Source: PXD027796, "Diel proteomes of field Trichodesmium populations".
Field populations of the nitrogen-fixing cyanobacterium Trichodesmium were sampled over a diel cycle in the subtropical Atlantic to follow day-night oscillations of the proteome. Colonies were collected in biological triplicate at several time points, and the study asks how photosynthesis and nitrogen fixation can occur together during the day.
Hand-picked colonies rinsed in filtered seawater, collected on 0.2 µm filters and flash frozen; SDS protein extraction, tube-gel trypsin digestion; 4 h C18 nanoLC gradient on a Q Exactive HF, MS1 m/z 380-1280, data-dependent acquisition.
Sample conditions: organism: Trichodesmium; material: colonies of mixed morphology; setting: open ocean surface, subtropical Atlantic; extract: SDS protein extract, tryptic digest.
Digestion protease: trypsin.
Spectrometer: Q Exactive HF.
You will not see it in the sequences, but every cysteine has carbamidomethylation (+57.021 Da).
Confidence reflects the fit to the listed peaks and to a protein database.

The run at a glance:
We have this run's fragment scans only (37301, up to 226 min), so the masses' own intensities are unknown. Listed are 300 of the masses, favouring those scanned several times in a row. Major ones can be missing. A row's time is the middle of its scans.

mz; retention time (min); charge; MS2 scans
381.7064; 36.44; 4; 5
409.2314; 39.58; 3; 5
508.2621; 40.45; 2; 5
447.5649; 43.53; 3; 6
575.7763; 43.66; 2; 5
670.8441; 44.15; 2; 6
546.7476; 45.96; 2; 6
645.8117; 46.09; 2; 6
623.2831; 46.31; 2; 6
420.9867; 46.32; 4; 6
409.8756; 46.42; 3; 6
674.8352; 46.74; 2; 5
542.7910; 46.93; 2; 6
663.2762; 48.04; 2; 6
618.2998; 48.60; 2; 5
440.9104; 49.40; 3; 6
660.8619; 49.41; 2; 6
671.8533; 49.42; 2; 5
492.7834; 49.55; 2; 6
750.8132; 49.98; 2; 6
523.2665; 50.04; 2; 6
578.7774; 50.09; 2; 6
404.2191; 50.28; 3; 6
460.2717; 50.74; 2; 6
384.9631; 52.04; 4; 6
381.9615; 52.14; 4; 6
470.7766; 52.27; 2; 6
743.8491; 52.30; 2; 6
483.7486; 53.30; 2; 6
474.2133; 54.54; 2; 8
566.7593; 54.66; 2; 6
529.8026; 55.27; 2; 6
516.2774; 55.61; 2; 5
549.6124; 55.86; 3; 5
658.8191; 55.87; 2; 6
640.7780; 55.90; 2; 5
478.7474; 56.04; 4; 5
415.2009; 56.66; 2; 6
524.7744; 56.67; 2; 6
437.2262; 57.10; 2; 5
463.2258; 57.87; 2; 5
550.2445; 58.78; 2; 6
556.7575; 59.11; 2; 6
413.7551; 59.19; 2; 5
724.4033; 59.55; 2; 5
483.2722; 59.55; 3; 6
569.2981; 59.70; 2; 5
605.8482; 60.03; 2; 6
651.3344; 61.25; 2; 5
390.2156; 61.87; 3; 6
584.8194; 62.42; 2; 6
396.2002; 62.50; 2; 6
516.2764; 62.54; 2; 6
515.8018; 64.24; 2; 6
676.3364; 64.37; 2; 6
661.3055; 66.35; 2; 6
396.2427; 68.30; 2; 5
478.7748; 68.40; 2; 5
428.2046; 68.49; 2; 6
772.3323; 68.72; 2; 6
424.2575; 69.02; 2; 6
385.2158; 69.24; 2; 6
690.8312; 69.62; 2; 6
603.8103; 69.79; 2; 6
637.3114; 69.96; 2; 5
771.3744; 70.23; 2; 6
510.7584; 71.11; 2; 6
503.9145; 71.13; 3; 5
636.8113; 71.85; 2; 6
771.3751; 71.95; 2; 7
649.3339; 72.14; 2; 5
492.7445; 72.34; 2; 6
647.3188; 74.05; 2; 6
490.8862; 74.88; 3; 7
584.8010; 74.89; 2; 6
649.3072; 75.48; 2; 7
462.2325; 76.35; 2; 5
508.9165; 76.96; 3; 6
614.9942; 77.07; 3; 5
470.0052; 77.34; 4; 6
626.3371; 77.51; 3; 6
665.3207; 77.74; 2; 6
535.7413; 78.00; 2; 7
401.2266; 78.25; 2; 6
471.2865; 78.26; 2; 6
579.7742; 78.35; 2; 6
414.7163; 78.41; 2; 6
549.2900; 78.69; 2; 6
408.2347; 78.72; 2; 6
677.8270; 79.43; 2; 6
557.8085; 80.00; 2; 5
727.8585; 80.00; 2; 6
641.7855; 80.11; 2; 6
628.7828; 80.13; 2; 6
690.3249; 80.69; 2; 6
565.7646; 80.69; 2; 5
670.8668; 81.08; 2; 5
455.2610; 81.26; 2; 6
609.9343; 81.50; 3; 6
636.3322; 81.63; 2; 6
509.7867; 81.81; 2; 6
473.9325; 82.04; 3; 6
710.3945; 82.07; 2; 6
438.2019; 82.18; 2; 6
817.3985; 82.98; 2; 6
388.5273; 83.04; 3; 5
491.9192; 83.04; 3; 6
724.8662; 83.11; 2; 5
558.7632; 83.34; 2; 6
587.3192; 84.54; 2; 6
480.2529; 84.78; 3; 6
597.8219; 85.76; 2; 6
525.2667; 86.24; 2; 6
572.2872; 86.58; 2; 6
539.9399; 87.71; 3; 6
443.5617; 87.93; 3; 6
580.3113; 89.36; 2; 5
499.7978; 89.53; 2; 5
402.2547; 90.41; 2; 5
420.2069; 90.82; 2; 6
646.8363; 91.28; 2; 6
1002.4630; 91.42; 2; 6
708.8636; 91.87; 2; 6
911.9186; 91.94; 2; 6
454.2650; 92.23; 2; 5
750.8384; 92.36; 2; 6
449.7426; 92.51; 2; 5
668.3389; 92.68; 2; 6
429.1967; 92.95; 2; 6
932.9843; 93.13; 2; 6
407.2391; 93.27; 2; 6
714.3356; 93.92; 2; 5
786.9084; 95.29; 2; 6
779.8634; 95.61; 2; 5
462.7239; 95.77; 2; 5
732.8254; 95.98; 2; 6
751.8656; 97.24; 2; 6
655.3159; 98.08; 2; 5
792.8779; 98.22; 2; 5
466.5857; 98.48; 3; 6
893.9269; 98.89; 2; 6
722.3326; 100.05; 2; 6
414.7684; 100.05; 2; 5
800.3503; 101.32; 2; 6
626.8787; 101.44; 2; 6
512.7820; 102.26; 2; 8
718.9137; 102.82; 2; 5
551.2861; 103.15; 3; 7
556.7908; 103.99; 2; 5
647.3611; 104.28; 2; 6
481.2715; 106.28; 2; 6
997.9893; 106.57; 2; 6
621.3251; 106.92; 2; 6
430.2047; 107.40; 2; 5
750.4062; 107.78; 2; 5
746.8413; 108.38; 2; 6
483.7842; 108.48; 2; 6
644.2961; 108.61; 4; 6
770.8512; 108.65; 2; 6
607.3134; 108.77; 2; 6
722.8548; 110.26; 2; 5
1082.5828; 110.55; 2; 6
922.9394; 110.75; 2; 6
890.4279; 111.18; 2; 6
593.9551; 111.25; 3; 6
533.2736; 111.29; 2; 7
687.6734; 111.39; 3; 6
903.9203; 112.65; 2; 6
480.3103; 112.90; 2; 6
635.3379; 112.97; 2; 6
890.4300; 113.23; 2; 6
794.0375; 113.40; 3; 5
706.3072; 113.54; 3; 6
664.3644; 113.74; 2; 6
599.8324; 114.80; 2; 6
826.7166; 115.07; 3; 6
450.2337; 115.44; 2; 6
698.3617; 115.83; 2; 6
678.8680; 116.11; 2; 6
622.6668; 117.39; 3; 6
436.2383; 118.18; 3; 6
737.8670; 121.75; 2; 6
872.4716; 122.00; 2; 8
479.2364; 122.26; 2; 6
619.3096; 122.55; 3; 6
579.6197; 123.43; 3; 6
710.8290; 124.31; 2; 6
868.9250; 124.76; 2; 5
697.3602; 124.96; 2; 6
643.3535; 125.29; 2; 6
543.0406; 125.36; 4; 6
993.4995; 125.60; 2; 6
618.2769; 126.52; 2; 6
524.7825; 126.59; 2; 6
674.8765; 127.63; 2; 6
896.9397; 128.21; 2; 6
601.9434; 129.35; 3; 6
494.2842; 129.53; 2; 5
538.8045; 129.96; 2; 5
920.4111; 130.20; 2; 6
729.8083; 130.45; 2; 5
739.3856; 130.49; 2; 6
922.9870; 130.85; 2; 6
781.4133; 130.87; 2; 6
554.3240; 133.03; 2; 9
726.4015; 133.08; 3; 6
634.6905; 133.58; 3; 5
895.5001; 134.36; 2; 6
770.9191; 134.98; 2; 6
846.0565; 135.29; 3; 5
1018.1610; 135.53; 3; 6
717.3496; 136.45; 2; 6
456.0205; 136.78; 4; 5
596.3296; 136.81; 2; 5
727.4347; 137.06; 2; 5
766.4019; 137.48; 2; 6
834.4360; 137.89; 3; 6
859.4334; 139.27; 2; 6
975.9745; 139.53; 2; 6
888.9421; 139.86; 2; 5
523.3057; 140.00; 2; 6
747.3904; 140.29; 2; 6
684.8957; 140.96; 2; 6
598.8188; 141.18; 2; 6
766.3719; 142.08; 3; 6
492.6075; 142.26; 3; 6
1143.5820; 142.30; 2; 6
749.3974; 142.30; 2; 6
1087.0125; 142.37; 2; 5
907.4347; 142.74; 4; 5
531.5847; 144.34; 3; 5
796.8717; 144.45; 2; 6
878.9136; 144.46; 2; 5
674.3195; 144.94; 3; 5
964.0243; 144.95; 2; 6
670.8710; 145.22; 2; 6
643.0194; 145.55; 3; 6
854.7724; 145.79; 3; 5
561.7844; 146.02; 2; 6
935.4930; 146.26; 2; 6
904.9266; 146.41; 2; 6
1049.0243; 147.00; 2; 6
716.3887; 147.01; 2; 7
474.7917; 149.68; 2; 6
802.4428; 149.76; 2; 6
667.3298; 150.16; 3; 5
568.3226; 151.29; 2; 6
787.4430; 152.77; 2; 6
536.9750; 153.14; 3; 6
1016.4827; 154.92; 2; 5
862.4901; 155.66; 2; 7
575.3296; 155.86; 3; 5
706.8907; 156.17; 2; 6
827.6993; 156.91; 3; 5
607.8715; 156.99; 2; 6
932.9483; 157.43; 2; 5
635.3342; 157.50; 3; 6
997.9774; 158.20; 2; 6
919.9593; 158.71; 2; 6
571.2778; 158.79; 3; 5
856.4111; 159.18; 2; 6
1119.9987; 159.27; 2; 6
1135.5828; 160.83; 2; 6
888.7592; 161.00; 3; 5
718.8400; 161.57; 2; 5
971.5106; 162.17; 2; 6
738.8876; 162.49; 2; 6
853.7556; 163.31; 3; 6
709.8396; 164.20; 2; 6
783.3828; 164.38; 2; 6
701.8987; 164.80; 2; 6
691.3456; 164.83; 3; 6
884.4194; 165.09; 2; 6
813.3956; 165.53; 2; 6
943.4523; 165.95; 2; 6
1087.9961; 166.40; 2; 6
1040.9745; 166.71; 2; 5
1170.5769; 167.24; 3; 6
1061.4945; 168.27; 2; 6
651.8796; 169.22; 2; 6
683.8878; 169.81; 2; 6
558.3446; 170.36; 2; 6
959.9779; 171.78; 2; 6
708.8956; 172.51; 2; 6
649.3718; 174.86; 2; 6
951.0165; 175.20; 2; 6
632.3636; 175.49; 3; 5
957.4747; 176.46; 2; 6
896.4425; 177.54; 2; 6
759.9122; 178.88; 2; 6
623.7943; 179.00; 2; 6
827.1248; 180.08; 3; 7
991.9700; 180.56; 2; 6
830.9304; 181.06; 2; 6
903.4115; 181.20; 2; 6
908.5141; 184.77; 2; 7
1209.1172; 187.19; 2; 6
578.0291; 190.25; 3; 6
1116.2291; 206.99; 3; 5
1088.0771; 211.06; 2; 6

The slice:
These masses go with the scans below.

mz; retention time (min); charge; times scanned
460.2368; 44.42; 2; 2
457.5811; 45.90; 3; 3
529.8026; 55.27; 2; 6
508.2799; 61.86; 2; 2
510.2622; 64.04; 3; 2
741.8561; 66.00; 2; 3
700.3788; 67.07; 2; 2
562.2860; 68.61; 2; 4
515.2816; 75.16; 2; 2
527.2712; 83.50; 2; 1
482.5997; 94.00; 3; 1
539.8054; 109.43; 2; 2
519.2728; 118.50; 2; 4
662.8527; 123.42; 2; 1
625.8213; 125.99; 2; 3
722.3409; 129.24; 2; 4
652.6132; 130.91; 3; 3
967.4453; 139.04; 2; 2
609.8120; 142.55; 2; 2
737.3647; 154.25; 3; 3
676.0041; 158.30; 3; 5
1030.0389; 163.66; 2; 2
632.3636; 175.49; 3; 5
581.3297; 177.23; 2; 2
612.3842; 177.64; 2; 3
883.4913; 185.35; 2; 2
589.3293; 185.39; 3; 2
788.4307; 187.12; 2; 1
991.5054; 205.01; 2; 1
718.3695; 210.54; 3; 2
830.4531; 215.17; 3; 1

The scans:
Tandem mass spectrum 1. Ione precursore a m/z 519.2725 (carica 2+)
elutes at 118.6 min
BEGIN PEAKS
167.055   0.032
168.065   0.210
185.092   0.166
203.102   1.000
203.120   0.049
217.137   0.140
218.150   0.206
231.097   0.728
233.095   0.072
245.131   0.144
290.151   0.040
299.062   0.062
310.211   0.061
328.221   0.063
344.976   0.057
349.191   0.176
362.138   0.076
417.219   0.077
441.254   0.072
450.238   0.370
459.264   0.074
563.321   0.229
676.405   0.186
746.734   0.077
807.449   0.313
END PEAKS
Proposed sequence: TEMLLTMAK (0.99)
Peak identities:
BEGIN PEAKS
167.055   0.032 <?>
168.065   0.210 <?>
185.092   0.166 <?>
203.102   1.000 <a2>
203.120   0.049 <?>
217.137   0.140 <int ML-CO>
218.150   0.206 <y2>
231.097   0.728 <b2>
233.095   0.072 <int TM>
245.131   0.144 <int ML>
290.151   0.040 <?>
299.062   0.062 <?>
310.211   0.061 <int LLT-H2O>
328.221   0.063 <int LLT>
344.976   0.057 <?>
349.191   0.176 <y3>
362.138   0.076 <b3>
417.219   0.077 <int LTMA>
441.254   0.072 <?>
450.238   0.370 <y4>
459.264   0.074 <int MLLT>
563.321   0.229 <y5>
676.405   0.186 <y6>
746.734   0.077 <?>
807.449   0.313 <y7>
END PEAKS

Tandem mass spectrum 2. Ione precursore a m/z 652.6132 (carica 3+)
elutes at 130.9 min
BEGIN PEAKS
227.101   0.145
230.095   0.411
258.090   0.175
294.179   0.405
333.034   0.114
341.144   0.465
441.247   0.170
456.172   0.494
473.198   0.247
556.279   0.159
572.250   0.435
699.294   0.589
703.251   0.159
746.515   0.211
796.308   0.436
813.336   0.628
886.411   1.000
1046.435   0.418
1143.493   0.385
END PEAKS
Proposed sequence: KDDNPENPCGCIDFFK (0.99)
Peak identities:
BEGIN PEAKS
227.101   0.145 <b2-NH3>
230.095   0.411 <int PC-CO>
258.090   0.175 <int PC>
294.179   0.405 <y2>
333.034   0.114 <?>
341.144   0.465 <b3-H2O>
441.247   0.170 <y3>
456.172   0.494 <b4-NH3>
473.198   0.247 <b4>
556.279   0.159 <y4>
572.250   0.435 <y9 2+>
699.294   0.589 <b6>
703.251   0.159 <int PCGCID>
746.515   0.211 <?>
796.308   0.436 <b7-NH3>
813.336   0.628 <b7>
886.411   1.000 <y7>
1046.435   0.418 <y8>
1143.493   0.385 <y9>
END PEAKS

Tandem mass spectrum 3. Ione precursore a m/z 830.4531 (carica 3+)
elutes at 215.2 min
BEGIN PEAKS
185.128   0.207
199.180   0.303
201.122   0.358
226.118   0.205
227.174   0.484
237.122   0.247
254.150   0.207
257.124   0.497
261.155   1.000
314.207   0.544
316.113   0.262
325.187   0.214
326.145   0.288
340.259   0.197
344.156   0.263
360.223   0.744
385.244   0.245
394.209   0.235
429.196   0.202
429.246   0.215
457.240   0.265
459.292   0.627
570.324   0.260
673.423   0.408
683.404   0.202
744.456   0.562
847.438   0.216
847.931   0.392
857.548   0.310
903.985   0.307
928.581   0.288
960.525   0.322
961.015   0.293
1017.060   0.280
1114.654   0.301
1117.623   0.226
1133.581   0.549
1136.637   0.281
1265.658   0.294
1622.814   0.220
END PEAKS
Proposed sequence: AGQSLLIIAEDIEGEALATLVVNK and a sodium ion in place of a proton (+21.982 Da), position not fixed by the fragments (0.90)
Peak identities:
BEGIN PEAKS
185.128   0.207 <int IA>
199.180   0.303 <int LL-CO>
201.122   0.358 <int SL>
226.118   0.205 <?>
227.174   0.484 <int LL>
237.122   0.247 <?>
254.150   0.207 <?>
257.124   0.497 <b3>
261.155   1.000 <y2>
314.207   0.544 <int SLL>
316.113   0.262 <int AED>
325.187   0.214 <?>
326.145   0.288 <b4-H2O>
340.259   0.197 <int LLI>
344.156   0.263 <b4>
360.223   0.744 <y3>
385.244   0.245 <int ATLV>
394.209   0.235 <?>
429.196   0.202 <int IAED>
429.246   0.215 <a5>
457.240   0.265 <b5>
459.292   0.627 <y4>
570.324   0.260 <b6>
673.423   0.408 <y6>
683.404   0.202 <b7>
744.456   0.562 <y7>
847.438   0.216 <y16 2+>
847.931   0.392 <?>
857.548   0.310 <y8>
903.985   0.307 <y17 2+>
928.581   0.288 <y9>
960.525   0.322 <y18 2+>
961.015   0.293 <?>
1017.060   0.280 <y19 2+>
1114.654   0.301 <y11>
1117.623   0.226 <?>
1133.581   0.549 <?>
1136.637   0.281 <?>
1265.658   0.294 <y12>
1622.814   0.220 <y15>
END PEAKS

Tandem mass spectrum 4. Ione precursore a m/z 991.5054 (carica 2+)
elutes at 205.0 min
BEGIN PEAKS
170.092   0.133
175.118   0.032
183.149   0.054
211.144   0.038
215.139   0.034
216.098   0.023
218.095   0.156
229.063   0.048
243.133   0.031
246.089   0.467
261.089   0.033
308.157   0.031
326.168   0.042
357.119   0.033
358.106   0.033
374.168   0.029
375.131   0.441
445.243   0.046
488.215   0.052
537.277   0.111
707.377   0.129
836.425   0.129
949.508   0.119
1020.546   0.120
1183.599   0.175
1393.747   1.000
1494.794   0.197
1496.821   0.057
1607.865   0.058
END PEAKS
Proposed sequence: NMELTPIYAIEAVGSFAR (0.99)
Peak identities:
BEGIN PEAKS
170.092   0.133 <?>
175.118   0.032 <y1>
183.149   0.054 <int PI-CO>
211.144   0.038 <int PI>
215.139   0.034 <int LT>
216.098   0.023 <?>
218.095   0.156 <a2>
229.063   0.048 <b2-NH3>
243.133   0.031 <int EL>
246.089   0.467 <b2>
261.089   0.033 <int ME>
308.157   0.031 <?>
326.168   0.042 <?>
357.119   0.033 <b3-H2O>
358.106   0.033 <b3-NH3>
374.168   0.029 <?>
375.131   0.441 <b3>
445.243   0.046 <int PIYA>
488.215   0.052 <b4>
537.277   0.111 <y5>
707.377   0.129 <y7>
836.425   0.129 <y8>
949.508   0.119 <y9>
1020.546   0.120 <y10>
1183.599   0.175 <y11>
1393.747   1.000 <y13>
1494.794   0.197 <y14>
1496.821   0.057 <?>
1607.865   0.058 <y15>
END PEAKS

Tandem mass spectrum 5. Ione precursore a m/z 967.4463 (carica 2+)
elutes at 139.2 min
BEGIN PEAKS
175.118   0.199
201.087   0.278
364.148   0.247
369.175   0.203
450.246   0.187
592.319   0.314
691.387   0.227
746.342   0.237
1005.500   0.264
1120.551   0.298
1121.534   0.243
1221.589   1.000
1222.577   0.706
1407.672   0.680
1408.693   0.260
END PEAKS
Proposed sequence: AEYYSVTDNEAVAAFQR (0.99)
Peak identities:
BEGIN PEAKS
175.118   0.199 <y1>
201.087   0.278 <b2>
364.148   0.247 <b3>
369.175   0.203 <?>
450.246   0.187 <y3>
592.319   0.314 <y5>
691.387   0.227 <y6>
746.342   0.237 <?>
1005.500   0.264 <y9>
1120.551   0.298 <y10>
1121.534   0.243 <?>
1221.589   1.000 <y11>
1222.577   0.706 <?>
1407.672   0.680 <y13>
1408.693   0.260 <?>
END PEAKS

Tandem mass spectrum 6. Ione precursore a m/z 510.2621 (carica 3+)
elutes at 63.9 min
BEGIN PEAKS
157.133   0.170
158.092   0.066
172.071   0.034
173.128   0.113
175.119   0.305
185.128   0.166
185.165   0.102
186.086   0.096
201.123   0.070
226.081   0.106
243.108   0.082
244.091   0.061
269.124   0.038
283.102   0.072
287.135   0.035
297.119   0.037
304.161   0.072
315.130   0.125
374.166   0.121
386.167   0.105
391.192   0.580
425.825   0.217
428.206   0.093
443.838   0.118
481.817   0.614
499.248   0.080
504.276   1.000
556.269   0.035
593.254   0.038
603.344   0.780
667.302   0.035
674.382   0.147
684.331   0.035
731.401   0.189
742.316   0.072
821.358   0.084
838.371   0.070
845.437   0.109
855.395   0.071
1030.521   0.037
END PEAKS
Proposed sequence: IAENAGQNGAVISER (0.99)
Peak identities:
BEGIN PEAKS
157.133   0.170 <a2>
158.092   0.066 <y1-NH3>
172.071   0.034 <int NG>
173.128   0.113 <int IS-CO>
175.119   0.305 <y1>
185.128   0.166 <b2>
185.165   0.102 <?>
186.086   0.096 <int NA>
201.123   0.070 <int IS>
226.081   0.106 <int EN-H2O>
243.108   0.082 <int QN>
244.091   0.061 <int EN>
269.124   0.038 <?>
283.102   0.072 <?>
287.135   0.035 <y2-NH3>
297.119   0.037 <int AEN-H2O>
304.161   0.072 <y2>
315.130   0.125 <int AEN>
374.166   0.121 <y3-NH3>
386.167   0.105 <int AENA>
391.192   0.580 <y3>
425.825   0.217 <?>
428.206   0.093 <b4>
443.838   0.118 <?>
481.817   0.614 <?>
499.248   0.080 <b5>
504.276   1.000 <y4>
556.269   0.035 <b6>
593.254   0.038 <?>
603.344   0.780 <y5>
667.302   0.035 <b7-NH3>
674.382   0.147 <y6>
684.331   0.035 <b7>
731.401   0.189 <y7>
742.316   0.072 <?>
821.358   0.084 <?>
838.371   0.070 <b9-NH3>
845.437   0.109 <y8>
855.395   0.071 <b9>
1030.521   0.037 <y10>
END PEAKS

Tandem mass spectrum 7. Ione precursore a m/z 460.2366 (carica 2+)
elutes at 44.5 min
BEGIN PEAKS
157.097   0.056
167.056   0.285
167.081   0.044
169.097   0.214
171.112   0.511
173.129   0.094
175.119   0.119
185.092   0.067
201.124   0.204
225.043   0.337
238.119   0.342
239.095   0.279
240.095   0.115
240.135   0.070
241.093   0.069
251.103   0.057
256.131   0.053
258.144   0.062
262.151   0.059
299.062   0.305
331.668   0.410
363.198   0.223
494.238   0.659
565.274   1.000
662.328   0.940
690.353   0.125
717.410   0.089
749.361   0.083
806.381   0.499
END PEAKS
Proposed sequence: LGSPAMTSR (0.99)
Peak identities:
BEGIN PEAKS
157.097   0.056 <int SP-CO>
167.056   0.285 <?>
167.081   0.044 <int SP-H2O>
169.097   0.214 <int PA>
171.112   0.511 <b2>
173.129   0.094 <?>
175.119   0.119 <y1>
185.092   0.067 <int SP>
201.124   0.204 <?>
225.043   0.337 <?>
238.119   0.342 <int SPA-H2O>
239.095   0.279 <?>
240.095   0.115 <?>
240.135   0.070 <b3-H2O>
241.093   0.069 <?>
251.103   0.057 <?>
256.131   0.053 <int SPA>
258.144   0.062 <b3>
262.151   0.059 <y2>
299.062   0.305 <?>
331.668   0.410 <y6 2+>
363.198   0.223 <y3>
494.238   0.659 <y4>
565.274   1.000 <y5>
662.328   0.940 <y6>
690.353   0.125 <?>
717.410   0.089 <?>
749.361   0.083 <y7>
806.381   0.499 <y8>
END PEAKS

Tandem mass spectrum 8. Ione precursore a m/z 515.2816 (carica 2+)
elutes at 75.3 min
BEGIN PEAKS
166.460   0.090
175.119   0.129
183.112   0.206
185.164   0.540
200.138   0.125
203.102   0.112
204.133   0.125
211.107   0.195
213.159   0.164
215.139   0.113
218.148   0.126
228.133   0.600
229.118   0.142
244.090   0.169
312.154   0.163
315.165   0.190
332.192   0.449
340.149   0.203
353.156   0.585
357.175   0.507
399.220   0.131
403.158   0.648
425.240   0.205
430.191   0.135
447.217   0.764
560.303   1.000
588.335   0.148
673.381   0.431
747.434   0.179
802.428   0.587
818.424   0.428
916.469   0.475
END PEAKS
Proposed sequence: INELLDNAK (0.99)
Peak identities:
BEGIN PEAKS
166.460   0.090 <?>
175.119   0.129 <?>
183.112   0.206 <?>
185.164   0.540 <?>
200.138   0.125 <a2>
203.102   0.112 <?>
204.133   0.125 <?>
211.107   0.195 <b2-NH3>
213.159   0.164 <?>
215.139   0.113 <?>
218.148   0.126 <y2>
228.133   0.600 <b2>
229.118   0.142 <int LD>
244.090   0.169 <int NE>
312.154   0.163 <?>
315.165   0.190 <y3-NH3>
332.192   0.449 <y3>
340.149   0.203 <b3-NH3>
353.156   0.585 <?>
357.175   0.507 <b3>
399.220   0.131 <?>
403.158   0.648 <?>
425.240   0.205 <?>
430.191   0.135 <y4-NH3>
447.217   0.764 <y4>
560.303   1.000 <y5>
588.335   0.148 <?>
673.381   0.431 <y6>
747.434   0.179 <?>
802.428   0.587 <y7>
818.424   0.428 <?>
916.469   0.475 <y8>
END PEAKS

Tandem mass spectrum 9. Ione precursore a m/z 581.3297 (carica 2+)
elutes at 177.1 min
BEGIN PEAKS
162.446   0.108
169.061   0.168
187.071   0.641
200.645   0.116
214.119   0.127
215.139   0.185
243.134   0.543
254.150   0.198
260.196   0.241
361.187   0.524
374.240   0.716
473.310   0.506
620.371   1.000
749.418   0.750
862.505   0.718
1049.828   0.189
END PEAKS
Proposed sequence: EGILEFVNIK (0.99)
Peak identities:
BEGIN PEAKS
162.446   0.108 <?>
169.061   0.168 <b2-H2O>
187.071   0.641 <b2>
200.645   0.116 <?>
214.119   0.127 <int VN>
215.139   0.185 <int LE-CO>
243.134   0.543 <int LE>
254.150   0.198 <?>
260.196   0.241 <y2>
361.187   0.524 <int FVN>
374.240   0.716 <y3>
473.310   0.506 <y4>
620.371   1.000 <y5>
749.418   0.750 <y6>
862.505   0.718 <y7>
1049.828   0.189 <?>
END PEAKS

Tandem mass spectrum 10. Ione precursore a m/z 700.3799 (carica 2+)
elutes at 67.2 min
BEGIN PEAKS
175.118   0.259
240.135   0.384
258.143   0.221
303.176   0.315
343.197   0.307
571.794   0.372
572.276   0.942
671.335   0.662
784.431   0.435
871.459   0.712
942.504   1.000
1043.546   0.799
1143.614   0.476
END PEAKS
Proposed sequence: KEVTASLVGPDAGR (0.99)
Peak identities:
BEGIN PEAKS
175.118   0.259 <y1>
240.135   0.384 <b2-H2O>
258.143   0.221 <b2>
303.176   0.315 <y3>
343.197   0.307 <?>
571.794   0.372 <?>
572.276   0.942 <y6>
671.335   0.662 <y7>
784.431   0.435 <y8>
871.459   0.712 <y9>
942.504   1.000 <y10>
1043.546   0.799 <y11>
1143.614   0.476 <?>
END PEAKS

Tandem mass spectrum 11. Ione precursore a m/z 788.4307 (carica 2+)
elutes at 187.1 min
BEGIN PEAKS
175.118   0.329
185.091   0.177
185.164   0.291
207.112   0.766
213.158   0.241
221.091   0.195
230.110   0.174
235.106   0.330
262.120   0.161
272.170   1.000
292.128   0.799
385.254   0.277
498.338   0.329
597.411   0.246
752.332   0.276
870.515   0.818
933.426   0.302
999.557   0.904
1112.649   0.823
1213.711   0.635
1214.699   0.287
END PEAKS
Proposed sequence: AYGATLESWVIIPR (0.99)
Peak identities:
BEGIN PEAKS
175.118   0.329 <y1>
185.091   0.177 <?>
185.164   0.291 <int VI-CO>
207.112   0.766 <a2>
213.158   0.241 <int VI>
221.091   0.195 <int YG>
230.110   0.174 <?>
235.106   0.330 <b2>
262.120   0.161 <?>
272.170   1.000 <y2>
292.128   0.799 <b3>
385.254   0.277 <y3>
498.338   0.329 <y4>
597.411   0.246 <y5>
752.332   0.276 <?>
870.515   0.818 <y7>
933.426   0.302 <?>
999.557   0.904 <y8>
1112.649   0.823 <y9>
1213.711   0.635 <?>
1214.699   0.287 <?>
END PEAKS

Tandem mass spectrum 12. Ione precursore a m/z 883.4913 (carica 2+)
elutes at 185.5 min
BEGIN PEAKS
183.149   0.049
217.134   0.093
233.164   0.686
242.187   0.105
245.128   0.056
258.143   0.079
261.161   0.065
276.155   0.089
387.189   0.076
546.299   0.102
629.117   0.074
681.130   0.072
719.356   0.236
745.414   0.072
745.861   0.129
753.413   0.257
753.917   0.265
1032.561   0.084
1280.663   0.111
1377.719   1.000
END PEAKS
Proposed sequence: FIKPFTSLINSLEEK (0.90)
Peak identities:
BEGIN PEAKS
183.149   0.049 <?>
217.134   0.093 <int PF-CO>
233.164   0.686 <a2>
242.187   0.105 <int IK>
245.128   0.056 <int PF>
258.143   0.079 <y2-H2O>
261.161   0.065 <b2>
276.155   0.089 <y2>
387.189   0.076 <y3-H2O>
546.299   0.102 <?>
629.117   0.074 <?>
681.130   0.072 <?>
719.356   0.236 <y6>
745.414   0.072 <?>
745.861   0.129 <?>
753.413   0.257 <y13 2+>
753.917   0.265 <y13 2+ M+1>
1032.561   0.084 <y9>
1280.663   0.111 <y11>
1377.719   1.000 <y12>
END PEAKS

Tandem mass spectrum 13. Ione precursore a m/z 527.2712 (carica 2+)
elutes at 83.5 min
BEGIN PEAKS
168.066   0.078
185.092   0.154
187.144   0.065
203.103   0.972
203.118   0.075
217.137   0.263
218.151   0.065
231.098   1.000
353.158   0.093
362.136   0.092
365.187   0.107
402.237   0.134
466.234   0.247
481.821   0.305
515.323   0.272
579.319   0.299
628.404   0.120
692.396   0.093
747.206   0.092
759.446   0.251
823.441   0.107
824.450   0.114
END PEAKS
Compared with scan 1, the neutral mass is about 16.00 Da heavier. The peaks in common include scan 1's b2, b3 and y2. Moved by the same mass: scan 1's y3 to 365.187, y4 to 466.234, y5 to 579.319, y6 to 692.396, y7 to 823.441.
Proposed sequence: TEMLLTM[+15.9949]AK (0.99)
Peak identities:
BEGIN PEAKS
168.066   0.078 <?>
185.092   0.154 <?>
187.144   0.065 <?>
203.103   0.972 <a2>
203.118   0.075 <?>
217.137   0.263 <?>
218.151   0.065 <y2>
231.098   1.000 <b2>
353.158   0.093 <?>
362.136   0.092 <b3>
365.187   0.107 <y3>
402.237   0.134 <y4-CH4SO>
466.234   0.247 <y4>
481.821   0.305 <?>
515.323   0.272 <y5-CH4SO>
579.319   0.299 <y5>
628.404   0.120 <y6-CH4SO>
692.396   0.093 <y6>
747.206   0.092 <?>
759.446   0.251 <y7-CH4SO>
823.441   0.107 <y7>
824.450   0.114 <?>
END PEAKS

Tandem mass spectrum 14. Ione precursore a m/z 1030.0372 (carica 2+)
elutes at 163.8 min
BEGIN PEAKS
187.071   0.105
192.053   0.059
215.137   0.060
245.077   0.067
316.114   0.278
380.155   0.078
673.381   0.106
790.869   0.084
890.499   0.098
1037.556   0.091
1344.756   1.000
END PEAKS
Proposed sequence: ADELTGQPPIFGGSTGGLLTK (0.90)
Peak identities:
BEGIN PEAKS
187.071   0.105 <b2>
192.053   0.059 <?>
215.137   0.060 <int LT>
245.077   0.067 <int DE>
316.114   0.278 <b3>
380.155   0.078 <?>
673.381   0.106 <?>
790.869   0.084 <?>
890.499   0.098 <y10>
1037.556   0.091 <y11>
1344.756   1.000 <y14>
END PEAKS

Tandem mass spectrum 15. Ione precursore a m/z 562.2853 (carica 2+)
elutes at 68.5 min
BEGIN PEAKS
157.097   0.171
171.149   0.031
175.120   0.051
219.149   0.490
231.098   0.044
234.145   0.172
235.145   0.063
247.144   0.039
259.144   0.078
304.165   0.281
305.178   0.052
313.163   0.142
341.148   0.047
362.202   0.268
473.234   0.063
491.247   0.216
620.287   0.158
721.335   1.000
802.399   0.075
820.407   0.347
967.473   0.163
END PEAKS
Proposed sequence: GVFVTEEGASK (0.99)
Peak identities:
BEGIN PEAKS
157.097   0.171 <b2>
171.149   0.031 <?>
175.120   0.051 <?>
219.149   0.490 <int VF-CO>
231.098   0.044 <int TE>
234.145   0.172 <y2>
235.145   0.063 <?>
247.144   0.039 <int VF>
259.144   0.078 <?>
304.165   0.281 <b3>
305.178   0.052 <y3>
313.163   0.142 <?>
341.148   0.047 <?>
362.202   0.268 <y4>
473.234   0.063 <y5-H2O>
491.247   0.216 <y5>
620.287   0.158 <y6>
721.335   1.000 <y7>
802.399   0.075 <y8-H2O>
820.407   0.347 <y8>
967.473   0.163 <y9>
END PEAKS

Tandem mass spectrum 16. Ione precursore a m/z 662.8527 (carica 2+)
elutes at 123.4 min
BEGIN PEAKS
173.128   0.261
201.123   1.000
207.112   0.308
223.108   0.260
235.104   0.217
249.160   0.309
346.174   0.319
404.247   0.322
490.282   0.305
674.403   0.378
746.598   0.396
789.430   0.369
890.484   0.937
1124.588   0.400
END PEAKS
Proposed sequence: LSYATDLATIEK (0.45); alternatively ISYATDLATIEK (0.45)
Peak identities under the best match:
BEGIN PEAKS
173.128   0.261 <a2>
201.123   1.000 <b2>
207.112   0.308 <?>
223.108   0.260 <?>
235.104   0.217 <?>
249.160   0.309 <?>
346.174   0.319 <b3-H2O>
404.247   0.322 <?>
490.282   0.305 <y4>
674.403   0.378 <y6>
746.598   0.396 <?>
789.430   0.369 <y7>
890.484   0.937 <y8>
1124.588   0.400 <y10>
END PEAKS

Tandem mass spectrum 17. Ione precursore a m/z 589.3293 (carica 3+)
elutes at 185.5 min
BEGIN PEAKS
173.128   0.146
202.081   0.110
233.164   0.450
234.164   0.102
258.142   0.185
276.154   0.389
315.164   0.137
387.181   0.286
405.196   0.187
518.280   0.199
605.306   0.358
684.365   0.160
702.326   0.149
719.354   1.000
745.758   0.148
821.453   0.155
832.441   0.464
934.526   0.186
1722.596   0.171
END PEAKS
Proposed sequence: FIKPFTSLINSLEEK (0.99)
Peak identities:
BEGIN PEAKS
173.128   0.146 <?>
202.081   0.110 <int NS>
233.164   0.450 <a2>
234.164   0.102 <?>
258.142   0.185 <y2-H2O>
276.154   0.389 <y2>
315.164   0.137 <int INS>
387.181   0.286 <?>
405.196   0.187 <y3>
518.280   0.199 <y4>
605.306   0.358 <y5>
684.365   0.160 <?>
702.326   0.149 <y6-NH3>
719.354   1.000 <y6>
745.758   0.148 <?>
821.453   0.155 <b7>
832.441   0.464 <y7>
934.526   0.186 <?>
1722.596   0.171 <?>
END PEAKS

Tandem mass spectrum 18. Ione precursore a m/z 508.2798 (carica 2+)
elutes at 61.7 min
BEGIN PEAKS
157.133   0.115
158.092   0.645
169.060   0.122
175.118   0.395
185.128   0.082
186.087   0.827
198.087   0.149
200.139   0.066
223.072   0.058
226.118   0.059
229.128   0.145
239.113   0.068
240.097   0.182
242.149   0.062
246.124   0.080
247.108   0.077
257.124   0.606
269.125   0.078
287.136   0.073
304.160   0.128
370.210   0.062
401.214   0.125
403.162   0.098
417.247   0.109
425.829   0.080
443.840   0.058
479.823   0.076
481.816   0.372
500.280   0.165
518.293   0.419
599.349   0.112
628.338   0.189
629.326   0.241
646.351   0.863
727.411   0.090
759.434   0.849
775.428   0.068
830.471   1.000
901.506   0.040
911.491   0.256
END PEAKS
Proposed sequence: NAAIQTIER (0.99)
Peak identities:
BEGIN PEAKS
157.133   0.115 <int AI-CO>
158.092   0.645 <a2>
169.060   0.122 <b2-NH3>
175.118   0.395 <y1>
185.128   0.082 <int AI>
186.087   0.827 <b2>
198.087   0.149 <?>
200.139   0.066 <?>
223.072   0.058 <?>
226.118   0.059 <?>
229.128   0.145 <a3>
239.113   0.068 <b3-H2O>
240.097   0.182 <b3-NH3>
242.149   0.062 <int IQ>
246.124   0.080 <?>
247.108   0.077 <?>
257.124   0.606 <b3>
269.125   0.078 <?>
287.136   0.073 <y2-NH3>
304.160   0.128 <y2>
370.210   0.062 <b4>
401.214   0.125 <?>
403.162   0.098 <?>
417.247   0.109 <y3>
425.829   0.080 <?>
443.840   0.058 <?>
479.823   0.076 <?>
481.816   0.372 <?>
500.280   0.165 <y4-H2O>
518.293   0.419 <y4>
599.349   0.112 <?>
628.338   0.189 <y5-H2O>
629.326   0.241 <y5-NH3>
646.351   0.863 <y5>
727.411   0.090 <?>
759.434   0.849 <y6>
775.428   0.068 <?>
830.471   1.000 <y7>
901.506   0.040 <y8>
911.491   0.256 <?>
END PEAKS

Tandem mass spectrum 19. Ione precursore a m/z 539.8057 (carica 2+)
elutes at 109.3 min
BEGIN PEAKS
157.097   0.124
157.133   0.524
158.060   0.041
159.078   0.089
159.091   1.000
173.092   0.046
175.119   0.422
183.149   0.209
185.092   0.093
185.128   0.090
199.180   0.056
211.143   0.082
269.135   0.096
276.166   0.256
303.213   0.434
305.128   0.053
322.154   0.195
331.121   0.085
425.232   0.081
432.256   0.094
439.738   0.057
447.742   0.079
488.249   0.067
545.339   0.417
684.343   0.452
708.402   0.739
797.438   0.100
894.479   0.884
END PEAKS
Proposed sequence: ALWYLEKR (0.99)
Peak identities:
BEGIN PEAKS
157.097   0.124 <?>
157.133   0.524 <a2>
158.060   0.041 <?>
159.078   0.089 <?>
159.091   1.000 <immonium W>
173.092   0.046 <?>
175.119   0.422 <y1>
183.149   0.209 <?>
185.092   0.093 <?>
185.128   0.090 <b2>
199.180   0.056 <?>
211.143   0.082 <?>
269.135   0.096 <?>
276.166   0.256 <?>
303.213   0.434 <y2>
305.128   0.053 <?>
322.154   0.195 <?>
331.121   0.085 <?>
425.232   0.081 <?>
432.256   0.094 <y3>
439.738   0.057 <?>
447.742   0.079 <y6 2+>
488.249   0.067 <?>
545.339   0.417 <y4>
684.343   0.452 <?>
708.402   0.739 <y5>
797.438   0.100 <?>
894.479   0.884 <y6>
END PEAKS

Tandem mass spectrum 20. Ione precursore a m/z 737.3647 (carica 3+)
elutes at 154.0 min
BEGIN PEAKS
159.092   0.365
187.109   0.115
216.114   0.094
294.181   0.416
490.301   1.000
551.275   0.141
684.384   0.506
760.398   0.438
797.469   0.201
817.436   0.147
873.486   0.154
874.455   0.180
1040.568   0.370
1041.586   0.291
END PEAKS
Proposed sequence: VGPM[+15.9949]NNGDGLAQGWLGHPVFK (0.90)
Peak identities:
BEGIN PEAKS
159.092   0.365 <immonium W>
187.109   0.115 <?>
216.114   0.094 <?>
294.181   0.416 <y2>
490.301   1.000 <y4>
551.275   0.141 <?>
684.384   0.506 <y6>
760.398   0.438 <?>
797.469   0.201 <y7>
817.436   0.147 <?>
873.486   0.154 <?>
874.455   0.180 <?>
1040.568   0.370 <y9>
1041.586   0.291 <?>
END PEAKS

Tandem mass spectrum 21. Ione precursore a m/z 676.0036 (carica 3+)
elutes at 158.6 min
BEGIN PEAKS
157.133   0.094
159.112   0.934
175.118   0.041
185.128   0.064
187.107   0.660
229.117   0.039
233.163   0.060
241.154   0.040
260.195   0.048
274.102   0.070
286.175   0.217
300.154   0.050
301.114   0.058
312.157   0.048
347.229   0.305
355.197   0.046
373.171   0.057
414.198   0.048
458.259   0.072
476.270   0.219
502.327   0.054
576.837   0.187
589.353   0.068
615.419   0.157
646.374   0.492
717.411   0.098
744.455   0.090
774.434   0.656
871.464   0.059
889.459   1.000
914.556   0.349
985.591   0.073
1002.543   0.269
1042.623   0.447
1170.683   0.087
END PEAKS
Proposed sequence: no confident match

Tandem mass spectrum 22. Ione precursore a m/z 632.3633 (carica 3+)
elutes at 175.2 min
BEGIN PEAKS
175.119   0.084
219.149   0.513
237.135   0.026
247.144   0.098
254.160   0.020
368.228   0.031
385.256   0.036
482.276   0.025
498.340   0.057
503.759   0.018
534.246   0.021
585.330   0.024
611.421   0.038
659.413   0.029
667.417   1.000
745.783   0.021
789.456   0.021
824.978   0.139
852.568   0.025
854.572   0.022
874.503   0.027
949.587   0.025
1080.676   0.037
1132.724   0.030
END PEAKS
Proposed sequence: FVAEDPRVE[+14.0157]QVLLPLR (0.50); alternatively FVAEDPR[+14.0157]VEQVLLPLR (0.10)
Peak identities under the best match:
BEGIN PEAKS
175.119   0.084 <y1>
219.149   0.513 <a2>
237.135   0.026 <?>
247.144   0.098 <b2>
254.160   0.020 <int PR>
368.228   0.031 <y3-NH3>
385.256   0.036 <y3>
482.276   0.025 <?>
498.340   0.057 <y4>
503.759   0.018 <?>
534.246   0.021 <?>
585.330   0.024 <?>
611.421   0.038 <y5>
659.413   0.029 <?>
667.417   1.000 <y11 2+>
745.783   0.021 <?>
789.456   0.021 <y13 2+>
824.978   0.139 <y14 2+>
852.568   0.025 <?>
854.572   0.022 <?>
874.503   0.027 <y15 2+>
949.587   0.025 <?>
1080.676   0.037 <y9>
1132.724   0.030 <?>
END PEAKS

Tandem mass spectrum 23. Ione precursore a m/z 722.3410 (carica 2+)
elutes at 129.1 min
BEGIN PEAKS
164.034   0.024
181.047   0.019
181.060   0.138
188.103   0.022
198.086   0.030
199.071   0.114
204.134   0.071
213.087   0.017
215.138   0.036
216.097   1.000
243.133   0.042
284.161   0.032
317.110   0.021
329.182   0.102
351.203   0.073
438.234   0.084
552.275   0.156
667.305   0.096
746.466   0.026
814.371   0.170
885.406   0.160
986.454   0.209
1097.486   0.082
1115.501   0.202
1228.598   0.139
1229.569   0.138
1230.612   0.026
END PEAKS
Proposed sequence: SQIETAFDNSFGK (0.99)
Peak identities:
BEGIN PEAKS
164.034   0.024 <?>
181.047   0.019 <?>
181.060   0.138 <?>
188.103   0.022 <a2>
198.086   0.030 <b2-H2O>
199.071   0.114 <b2-NH3>
204.134   0.071 <y2>
213.087   0.017 <?>
215.138   0.036 <int IE-CO>
216.097   1.000 <b2>
243.133   0.042 <int IE>
284.161   0.032 <?>
317.110   0.021 <int DNS>
329.182   0.102 <b3>
351.203   0.073 <y3>
438.234   0.084 <y4>
552.275   0.156 <y5>
667.305   0.096 <y6>
746.466   0.026 <?>
814.371   0.170 <y7>
885.406   0.160 <y8>
986.454   0.209 <y9>
1097.486   0.082 <y10-H2O>
1115.501   0.202 <y10>
1228.598   0.139 <?>
1229.569   0.138 <?>
1230.612   0.026 <?>
END PEAKS

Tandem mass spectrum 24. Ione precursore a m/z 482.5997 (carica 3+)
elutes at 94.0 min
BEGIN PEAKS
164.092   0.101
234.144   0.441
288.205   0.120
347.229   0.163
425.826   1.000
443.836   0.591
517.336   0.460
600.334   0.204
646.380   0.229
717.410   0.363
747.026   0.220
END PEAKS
Proposed sequence: KITQEEAEGLLSK (0.99)
Peak identities:
BEGIN PEAKS
164.092   0.101 <?>
234.144   0.441 <y2>
288.205   0.120 <?>
347.229   0.163 <y3>
425.826   1.000 <?>
443.836   0.591 <?>
517.336   0.460 <y5>
600.334   0.204 <b5>
646.380   0.229 <y6>
717.410   0.363 <y7>
747.026   0.220 <?>
END PEAKS

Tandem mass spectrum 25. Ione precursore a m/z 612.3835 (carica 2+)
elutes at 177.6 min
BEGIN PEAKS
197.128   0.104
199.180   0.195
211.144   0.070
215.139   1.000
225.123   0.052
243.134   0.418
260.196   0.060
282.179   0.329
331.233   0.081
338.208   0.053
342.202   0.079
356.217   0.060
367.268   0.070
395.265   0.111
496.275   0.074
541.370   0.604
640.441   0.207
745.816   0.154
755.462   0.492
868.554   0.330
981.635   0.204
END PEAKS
Proposed sequence: EIIIDVPLAIK (0.99)
Peak identities:
BEGIN PEAKS
197.128   0.104 <int VP>
199.180   0.195 <?>
211.144   0.070 <int PL>
215.139   1.000 <a2>
225.123   0.052 <b2-H2O>
243.134   0.418 <b2>
260.196   0.060 <y2>
282.179   0.329 <int PLA>
331.233   0.081 <y3>
338.208   0.053 <b3-H2O>
342.202   0.079 <int IID>
356.217   0.060 <b3>
367.268   0.070 <?>
395.265   0.111 <int PLAI>
496.275   0.074 <?>
541.370   0.604 <y5>
640.441   0.207 <y6>
745.816   0.154 <?>
755.462   0.492 <y7>
868.554   0.330 <y8>
981.635   0.204 <y9>
END PEAKS

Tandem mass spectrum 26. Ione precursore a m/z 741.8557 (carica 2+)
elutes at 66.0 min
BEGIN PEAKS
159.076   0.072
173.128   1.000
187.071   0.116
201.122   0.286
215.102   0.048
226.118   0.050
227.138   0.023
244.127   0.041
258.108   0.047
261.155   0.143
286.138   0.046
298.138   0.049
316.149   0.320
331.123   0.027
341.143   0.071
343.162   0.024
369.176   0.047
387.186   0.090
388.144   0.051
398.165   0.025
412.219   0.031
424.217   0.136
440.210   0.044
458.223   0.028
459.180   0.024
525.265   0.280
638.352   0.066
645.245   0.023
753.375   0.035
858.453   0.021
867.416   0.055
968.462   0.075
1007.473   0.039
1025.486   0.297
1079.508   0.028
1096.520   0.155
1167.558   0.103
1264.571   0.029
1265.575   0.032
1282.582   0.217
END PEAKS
Proposed sequence: TVDAAGTNDITYNK (0.99)
Peak identities:
BEGIN PEAKS
159.076   0.072 <int GT>
173.128   1.000 <a2>
187.071   0.116 <int DA>
201.122   0.286 <b2>
215.102   0.048 <int VD>
226.118   0.050 <?>
227.138   0.023 <?>
244.127   0.041 <y2-NH3>
258.108   0.047 <int DAA>
261.155   0.143 <y2>
286.138   0.046 <int VDA>
298.138   0.049 <b3-H2O>
316.149   0.320 <b3>
331.123   0.027 <int TND>
341.143   0.071 <?>
343.162   0.024 <int NDI>
369.176   0.047 <b4-H2O>
387.186   0.090 <b4>
388.144   0.051 <int GTND>
398.165   0.025 <?>
412.219   0.031 <?>
424.217   0.136 <y3>
440.210   0.044 <b5-H2O>
458.223   0.028 <b5>
459.180   0.024 <?>
525.265   0.280 <y4>
638.352   0.066 <y5>
645.245   0.023 <?>
753.375   0.035 <y6>
858.453   0.021 <?>
867.416   0.055 <y7>
968.462   0.075 <y8>
1007.473   0.039 <y9-H2O>
1025.486   0.297 <y9>
1079.508   0.028 <?>
1096.520   0.155 <y10>
1167.558   0.103 <y11>
1264.571   0.029 <y12-H2O>
1265.575   0.032 <y12-H2O M+1>
1282.582   0.217 <y12>
END PEAKS

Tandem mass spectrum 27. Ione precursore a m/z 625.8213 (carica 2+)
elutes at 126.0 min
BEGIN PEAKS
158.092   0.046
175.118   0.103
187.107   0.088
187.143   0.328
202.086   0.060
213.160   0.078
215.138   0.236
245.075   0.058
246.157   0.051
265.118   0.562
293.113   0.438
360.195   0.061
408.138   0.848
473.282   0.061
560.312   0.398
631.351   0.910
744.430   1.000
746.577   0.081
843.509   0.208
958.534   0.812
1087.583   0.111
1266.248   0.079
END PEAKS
Proposed sequence: YEDVLASINAR (0.80); alternatively YEDVIASINAR (0.15)
Peak identities under the best match:
BEGIN PEAKS
158.092   0.046 <y1-NH3>
175.118   0.103 <y1>
187.107   0.088 <?>
187.143   0.328 <?>
202.086   0.060 <?>
213.160   0.078 <int VL>
215.138   0.236 <?>
245.075   0.058 <int ED>
246.157   0.051 <y2>
265.118   0.562 <a2>
293.113   0.438 <b2>
360.195   0.061 <y3>
408.138   0.848 <b3>
473.282   0.061 <y4>
560.312   0.398 <y5>
631.351   0.910 <y6>
744.430   1.000 <y7>
746.577   0.081 <?>
843.509   0.208 <y8>
958.534   0.812 <y9>
1087.583   0.111 <y10>
1266.248   0.079 <?>
END PEAKS

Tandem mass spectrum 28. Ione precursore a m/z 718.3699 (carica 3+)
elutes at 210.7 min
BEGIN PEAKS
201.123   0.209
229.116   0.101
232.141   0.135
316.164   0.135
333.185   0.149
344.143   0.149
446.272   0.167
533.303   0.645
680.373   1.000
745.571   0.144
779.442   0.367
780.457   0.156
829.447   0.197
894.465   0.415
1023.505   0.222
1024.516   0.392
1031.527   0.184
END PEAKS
Proposed sequence: unidentified

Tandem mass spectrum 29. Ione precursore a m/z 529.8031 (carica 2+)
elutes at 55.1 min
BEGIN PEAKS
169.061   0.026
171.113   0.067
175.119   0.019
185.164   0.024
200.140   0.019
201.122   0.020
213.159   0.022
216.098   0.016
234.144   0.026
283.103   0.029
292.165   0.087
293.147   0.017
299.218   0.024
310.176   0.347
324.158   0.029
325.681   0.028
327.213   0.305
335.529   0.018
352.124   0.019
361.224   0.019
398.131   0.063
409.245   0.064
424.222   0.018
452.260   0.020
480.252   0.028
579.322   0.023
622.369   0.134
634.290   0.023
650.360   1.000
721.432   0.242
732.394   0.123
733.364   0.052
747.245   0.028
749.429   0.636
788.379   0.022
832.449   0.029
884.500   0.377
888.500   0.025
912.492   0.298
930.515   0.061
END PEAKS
Proposed sequence: AVRPPEVYK (0.99)
Peak identities:
BEGIN PEAKS
169.061   0.026 <?>
171.113   0.067 <b2>
175.119   0.019 <?>
185.164   0.024 <?>
200.140   0.019 <?>
201.122   0.020 <?>
213.159   0.022 <?>
216.098   0.016 <?>
234.144   0.026 <?>
283.103   0.029 <?>
292.165   0.087 <y2-H2O>
293.147   0.017 <y2-NH3>
299.218   0.024 <a3>
310.176   0.347 <y2>
324.158   0.029 <?>
325.681   0.028 <b6 2+>
327.213   0.305 <b3>
335.529   0.018 <?>
352.124   0.019 <?>
361.224   0.019 <?>
398.131   0.063 <?>
409.245   0.064 <y3>
424.222   0.018 <?>
452.260   0.020 <?>
480.252   0.028 <int RPPE>
579.322   0.023 <?>
622.369   0.134 <a6>
634.290   0.023 <?>
650.360   1.000 <b6>
721.432   0.242 <a7>
732.394   0.123 <y6>
733.364   0.052 <?>
747.245   0.028 <?>
749.429   0.636 <b7>
788.379   0.022 <?>
832.449   0.029 <?>
884.500   0.377 <a8>
888.500   0.025 <y7>
912.492   0.298 <b8>
930.515   0.061 <?>
END PEAKS

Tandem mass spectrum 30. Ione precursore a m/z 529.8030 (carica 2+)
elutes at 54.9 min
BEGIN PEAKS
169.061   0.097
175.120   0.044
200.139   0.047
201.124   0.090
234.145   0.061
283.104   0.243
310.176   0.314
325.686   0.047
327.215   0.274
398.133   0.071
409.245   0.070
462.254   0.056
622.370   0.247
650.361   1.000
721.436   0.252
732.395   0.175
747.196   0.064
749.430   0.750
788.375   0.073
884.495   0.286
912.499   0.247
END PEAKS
The same precursor as scan 29 and at about the same time. Shared peaks include scan 29's b3, b6, b6 2+, b7, b8, y2, y3 and y6.
Proposed sequence: AVRPPEVYK (0.95)
Peak identities:
BEGIN PEAKS
169.061   0.097 <?>
175.120   0.044 <?>
200.139   0.047 <?>
201.124   0.090 <?>
234.145   0.061 <?>
283.104   0.243 <?>
310.176   0.314 <y2>
325.686   0.047 <b6 2+>
327.215   0.274 <b3>
398.133   0.071 <?>
409.245   0.070 <y3>
462.254   0.056 <?>
622.370   0.247 <a6>
650.361   1.000 <b6>
721.436   0.252 <a7>
732.395   0.175 <y6>
747.196   0.064 <?>
749.430   0.750 <b7>
788.375   0.073 <?>
884.495   0.286 <a8>
912.499   0.247 <b8>
END PEAKS

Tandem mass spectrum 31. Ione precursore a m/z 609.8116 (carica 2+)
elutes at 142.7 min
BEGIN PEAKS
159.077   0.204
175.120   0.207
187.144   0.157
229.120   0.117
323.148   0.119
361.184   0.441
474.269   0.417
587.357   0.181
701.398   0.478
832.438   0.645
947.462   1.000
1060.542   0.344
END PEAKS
Proposed sequence: ASLDMNLLGER (0.99)
Peak identities:
BEGIN PEAKS
159.077   0.204 <b2>
175.120   0.207 <y1>
187.144   0.157 <?>
229.120   0.117 <int LD>
323.148   0.119 <?>
361.184   0.441 <y3>
474.269   0.417 <y4>
587.357   0.181 <y5>
701.398   0.478 <y6>
832.438   0.645 <y7>
947.462   1.000 <y8>
1060.542   0.344 <y9>
END PEAKS

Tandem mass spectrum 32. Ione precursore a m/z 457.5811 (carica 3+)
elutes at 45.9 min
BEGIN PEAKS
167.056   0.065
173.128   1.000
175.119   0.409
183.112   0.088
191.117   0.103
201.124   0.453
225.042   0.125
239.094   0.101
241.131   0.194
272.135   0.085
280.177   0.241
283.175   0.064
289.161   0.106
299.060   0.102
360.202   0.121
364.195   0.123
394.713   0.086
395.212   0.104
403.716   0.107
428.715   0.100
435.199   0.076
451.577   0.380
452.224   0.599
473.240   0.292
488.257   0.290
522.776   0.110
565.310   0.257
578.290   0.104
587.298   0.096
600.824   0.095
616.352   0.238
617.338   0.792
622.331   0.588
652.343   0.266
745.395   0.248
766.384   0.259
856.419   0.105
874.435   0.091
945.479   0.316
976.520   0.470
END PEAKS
Proposed sequence: HTRPINSIYNR (0.99)
Peak identities:
BEGIN PEAKS
167.056   0.065 <?>
173.128   1.000 <int SI-CO>
175.119   0.409 <y1>
183.112   0.088 <int SI-H2O>
191.117   0.103 <?>
201.124   0.453 <int SI>
225.042   0.125 <?>
239.094   0.101 <?>
241.131   0.194 <?>
272.135   0.085 <y2-NH3>
280.177   0.241 <?>
283.175   0.064 <?>
289.161   0.106 <y2>
299.060   0.102 <?>
360.202   0.121 <b6 2+>
364.195   0.123 <?>
394.713   0.086 <b7-H2O 2+>
395.212   0.104 <b3>
403.716   0.107 <b7 2+>
428.715   0.100 <?>
435.199   0.076 <y3-NH3>
451.577   0.380 <precursor-H2O 3+>
452.224   0.599 <y3>
473.240   0.292 <?>
488.257   0.290 <?>
522.776   0.110 <?>
565.310   0.257 <y4>
578.290   0.104 <?>
587.298   0.096 <?>
600.824   0.095 <?>
616.352   0.238 <?>
617.338   0.792 <y10 2+>
622.331   0.588 <?>
652.343   0.266 <y5>
745.395   0.248 <?>
766.384   0.259 <y6>
856.419   0.105 <?>
874.435   0.091 <?>
945.479   0.316 <?>
976.520   0.470 <y8>
END PEAKS

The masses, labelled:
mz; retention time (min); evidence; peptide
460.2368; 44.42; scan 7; LGSPAMTSR
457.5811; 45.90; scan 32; HTRPINSIYNR
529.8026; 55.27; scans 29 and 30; AVRPPEVYK
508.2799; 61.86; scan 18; NAAIQTIER
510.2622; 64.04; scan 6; IAENAGQNGAVISER
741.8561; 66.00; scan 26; TVDAAGTNDITYNK
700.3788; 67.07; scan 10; KEVTASLVGPDAGR
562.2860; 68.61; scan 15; GVFVTEEGASK
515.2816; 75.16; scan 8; INELLDNAK
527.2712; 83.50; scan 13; TEMLLTM[+15.9949]AK
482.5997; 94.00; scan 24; KITQEEAEGLLSK
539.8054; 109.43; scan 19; ALWYLEKR
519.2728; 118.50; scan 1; TEMLLTMAK
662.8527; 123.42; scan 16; LSYATDLATIEK (I or L uncertain)
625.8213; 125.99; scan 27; YEDVLASINAR (I or L uncertain)
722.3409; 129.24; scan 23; SQIETAFDNSFGK
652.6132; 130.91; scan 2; KDDNPENPCGCIDFFK
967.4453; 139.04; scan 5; AEYYSVTDNEAVAAFQR
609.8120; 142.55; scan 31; ASLDMNLLGER
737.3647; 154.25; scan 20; VGPM[+15.9949]NNGDGLAQGWLGHPVFK
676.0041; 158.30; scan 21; unknown
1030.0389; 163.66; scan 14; ADELTGQPPIFGGSTGGLLTK
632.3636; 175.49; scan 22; FVAEDPRVE[+14.0157]QVLLPLR (only a guess)
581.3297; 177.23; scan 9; EGILEFVNIK
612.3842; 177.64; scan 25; EIIIDVPLAIK
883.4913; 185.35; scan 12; FIKPFTSLINSLEEK
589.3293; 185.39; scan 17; FIKPFTSLINSLEEK
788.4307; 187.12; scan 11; AYGATLESWVIIPR
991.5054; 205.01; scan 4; NMELTPIYAIEAVGSFAR
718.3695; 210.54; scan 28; unknown
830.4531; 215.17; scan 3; AGQSLLIIAEDIEGEALATLVVNK plus a sodium ion in place of a proton (+21.982 Da), site not determined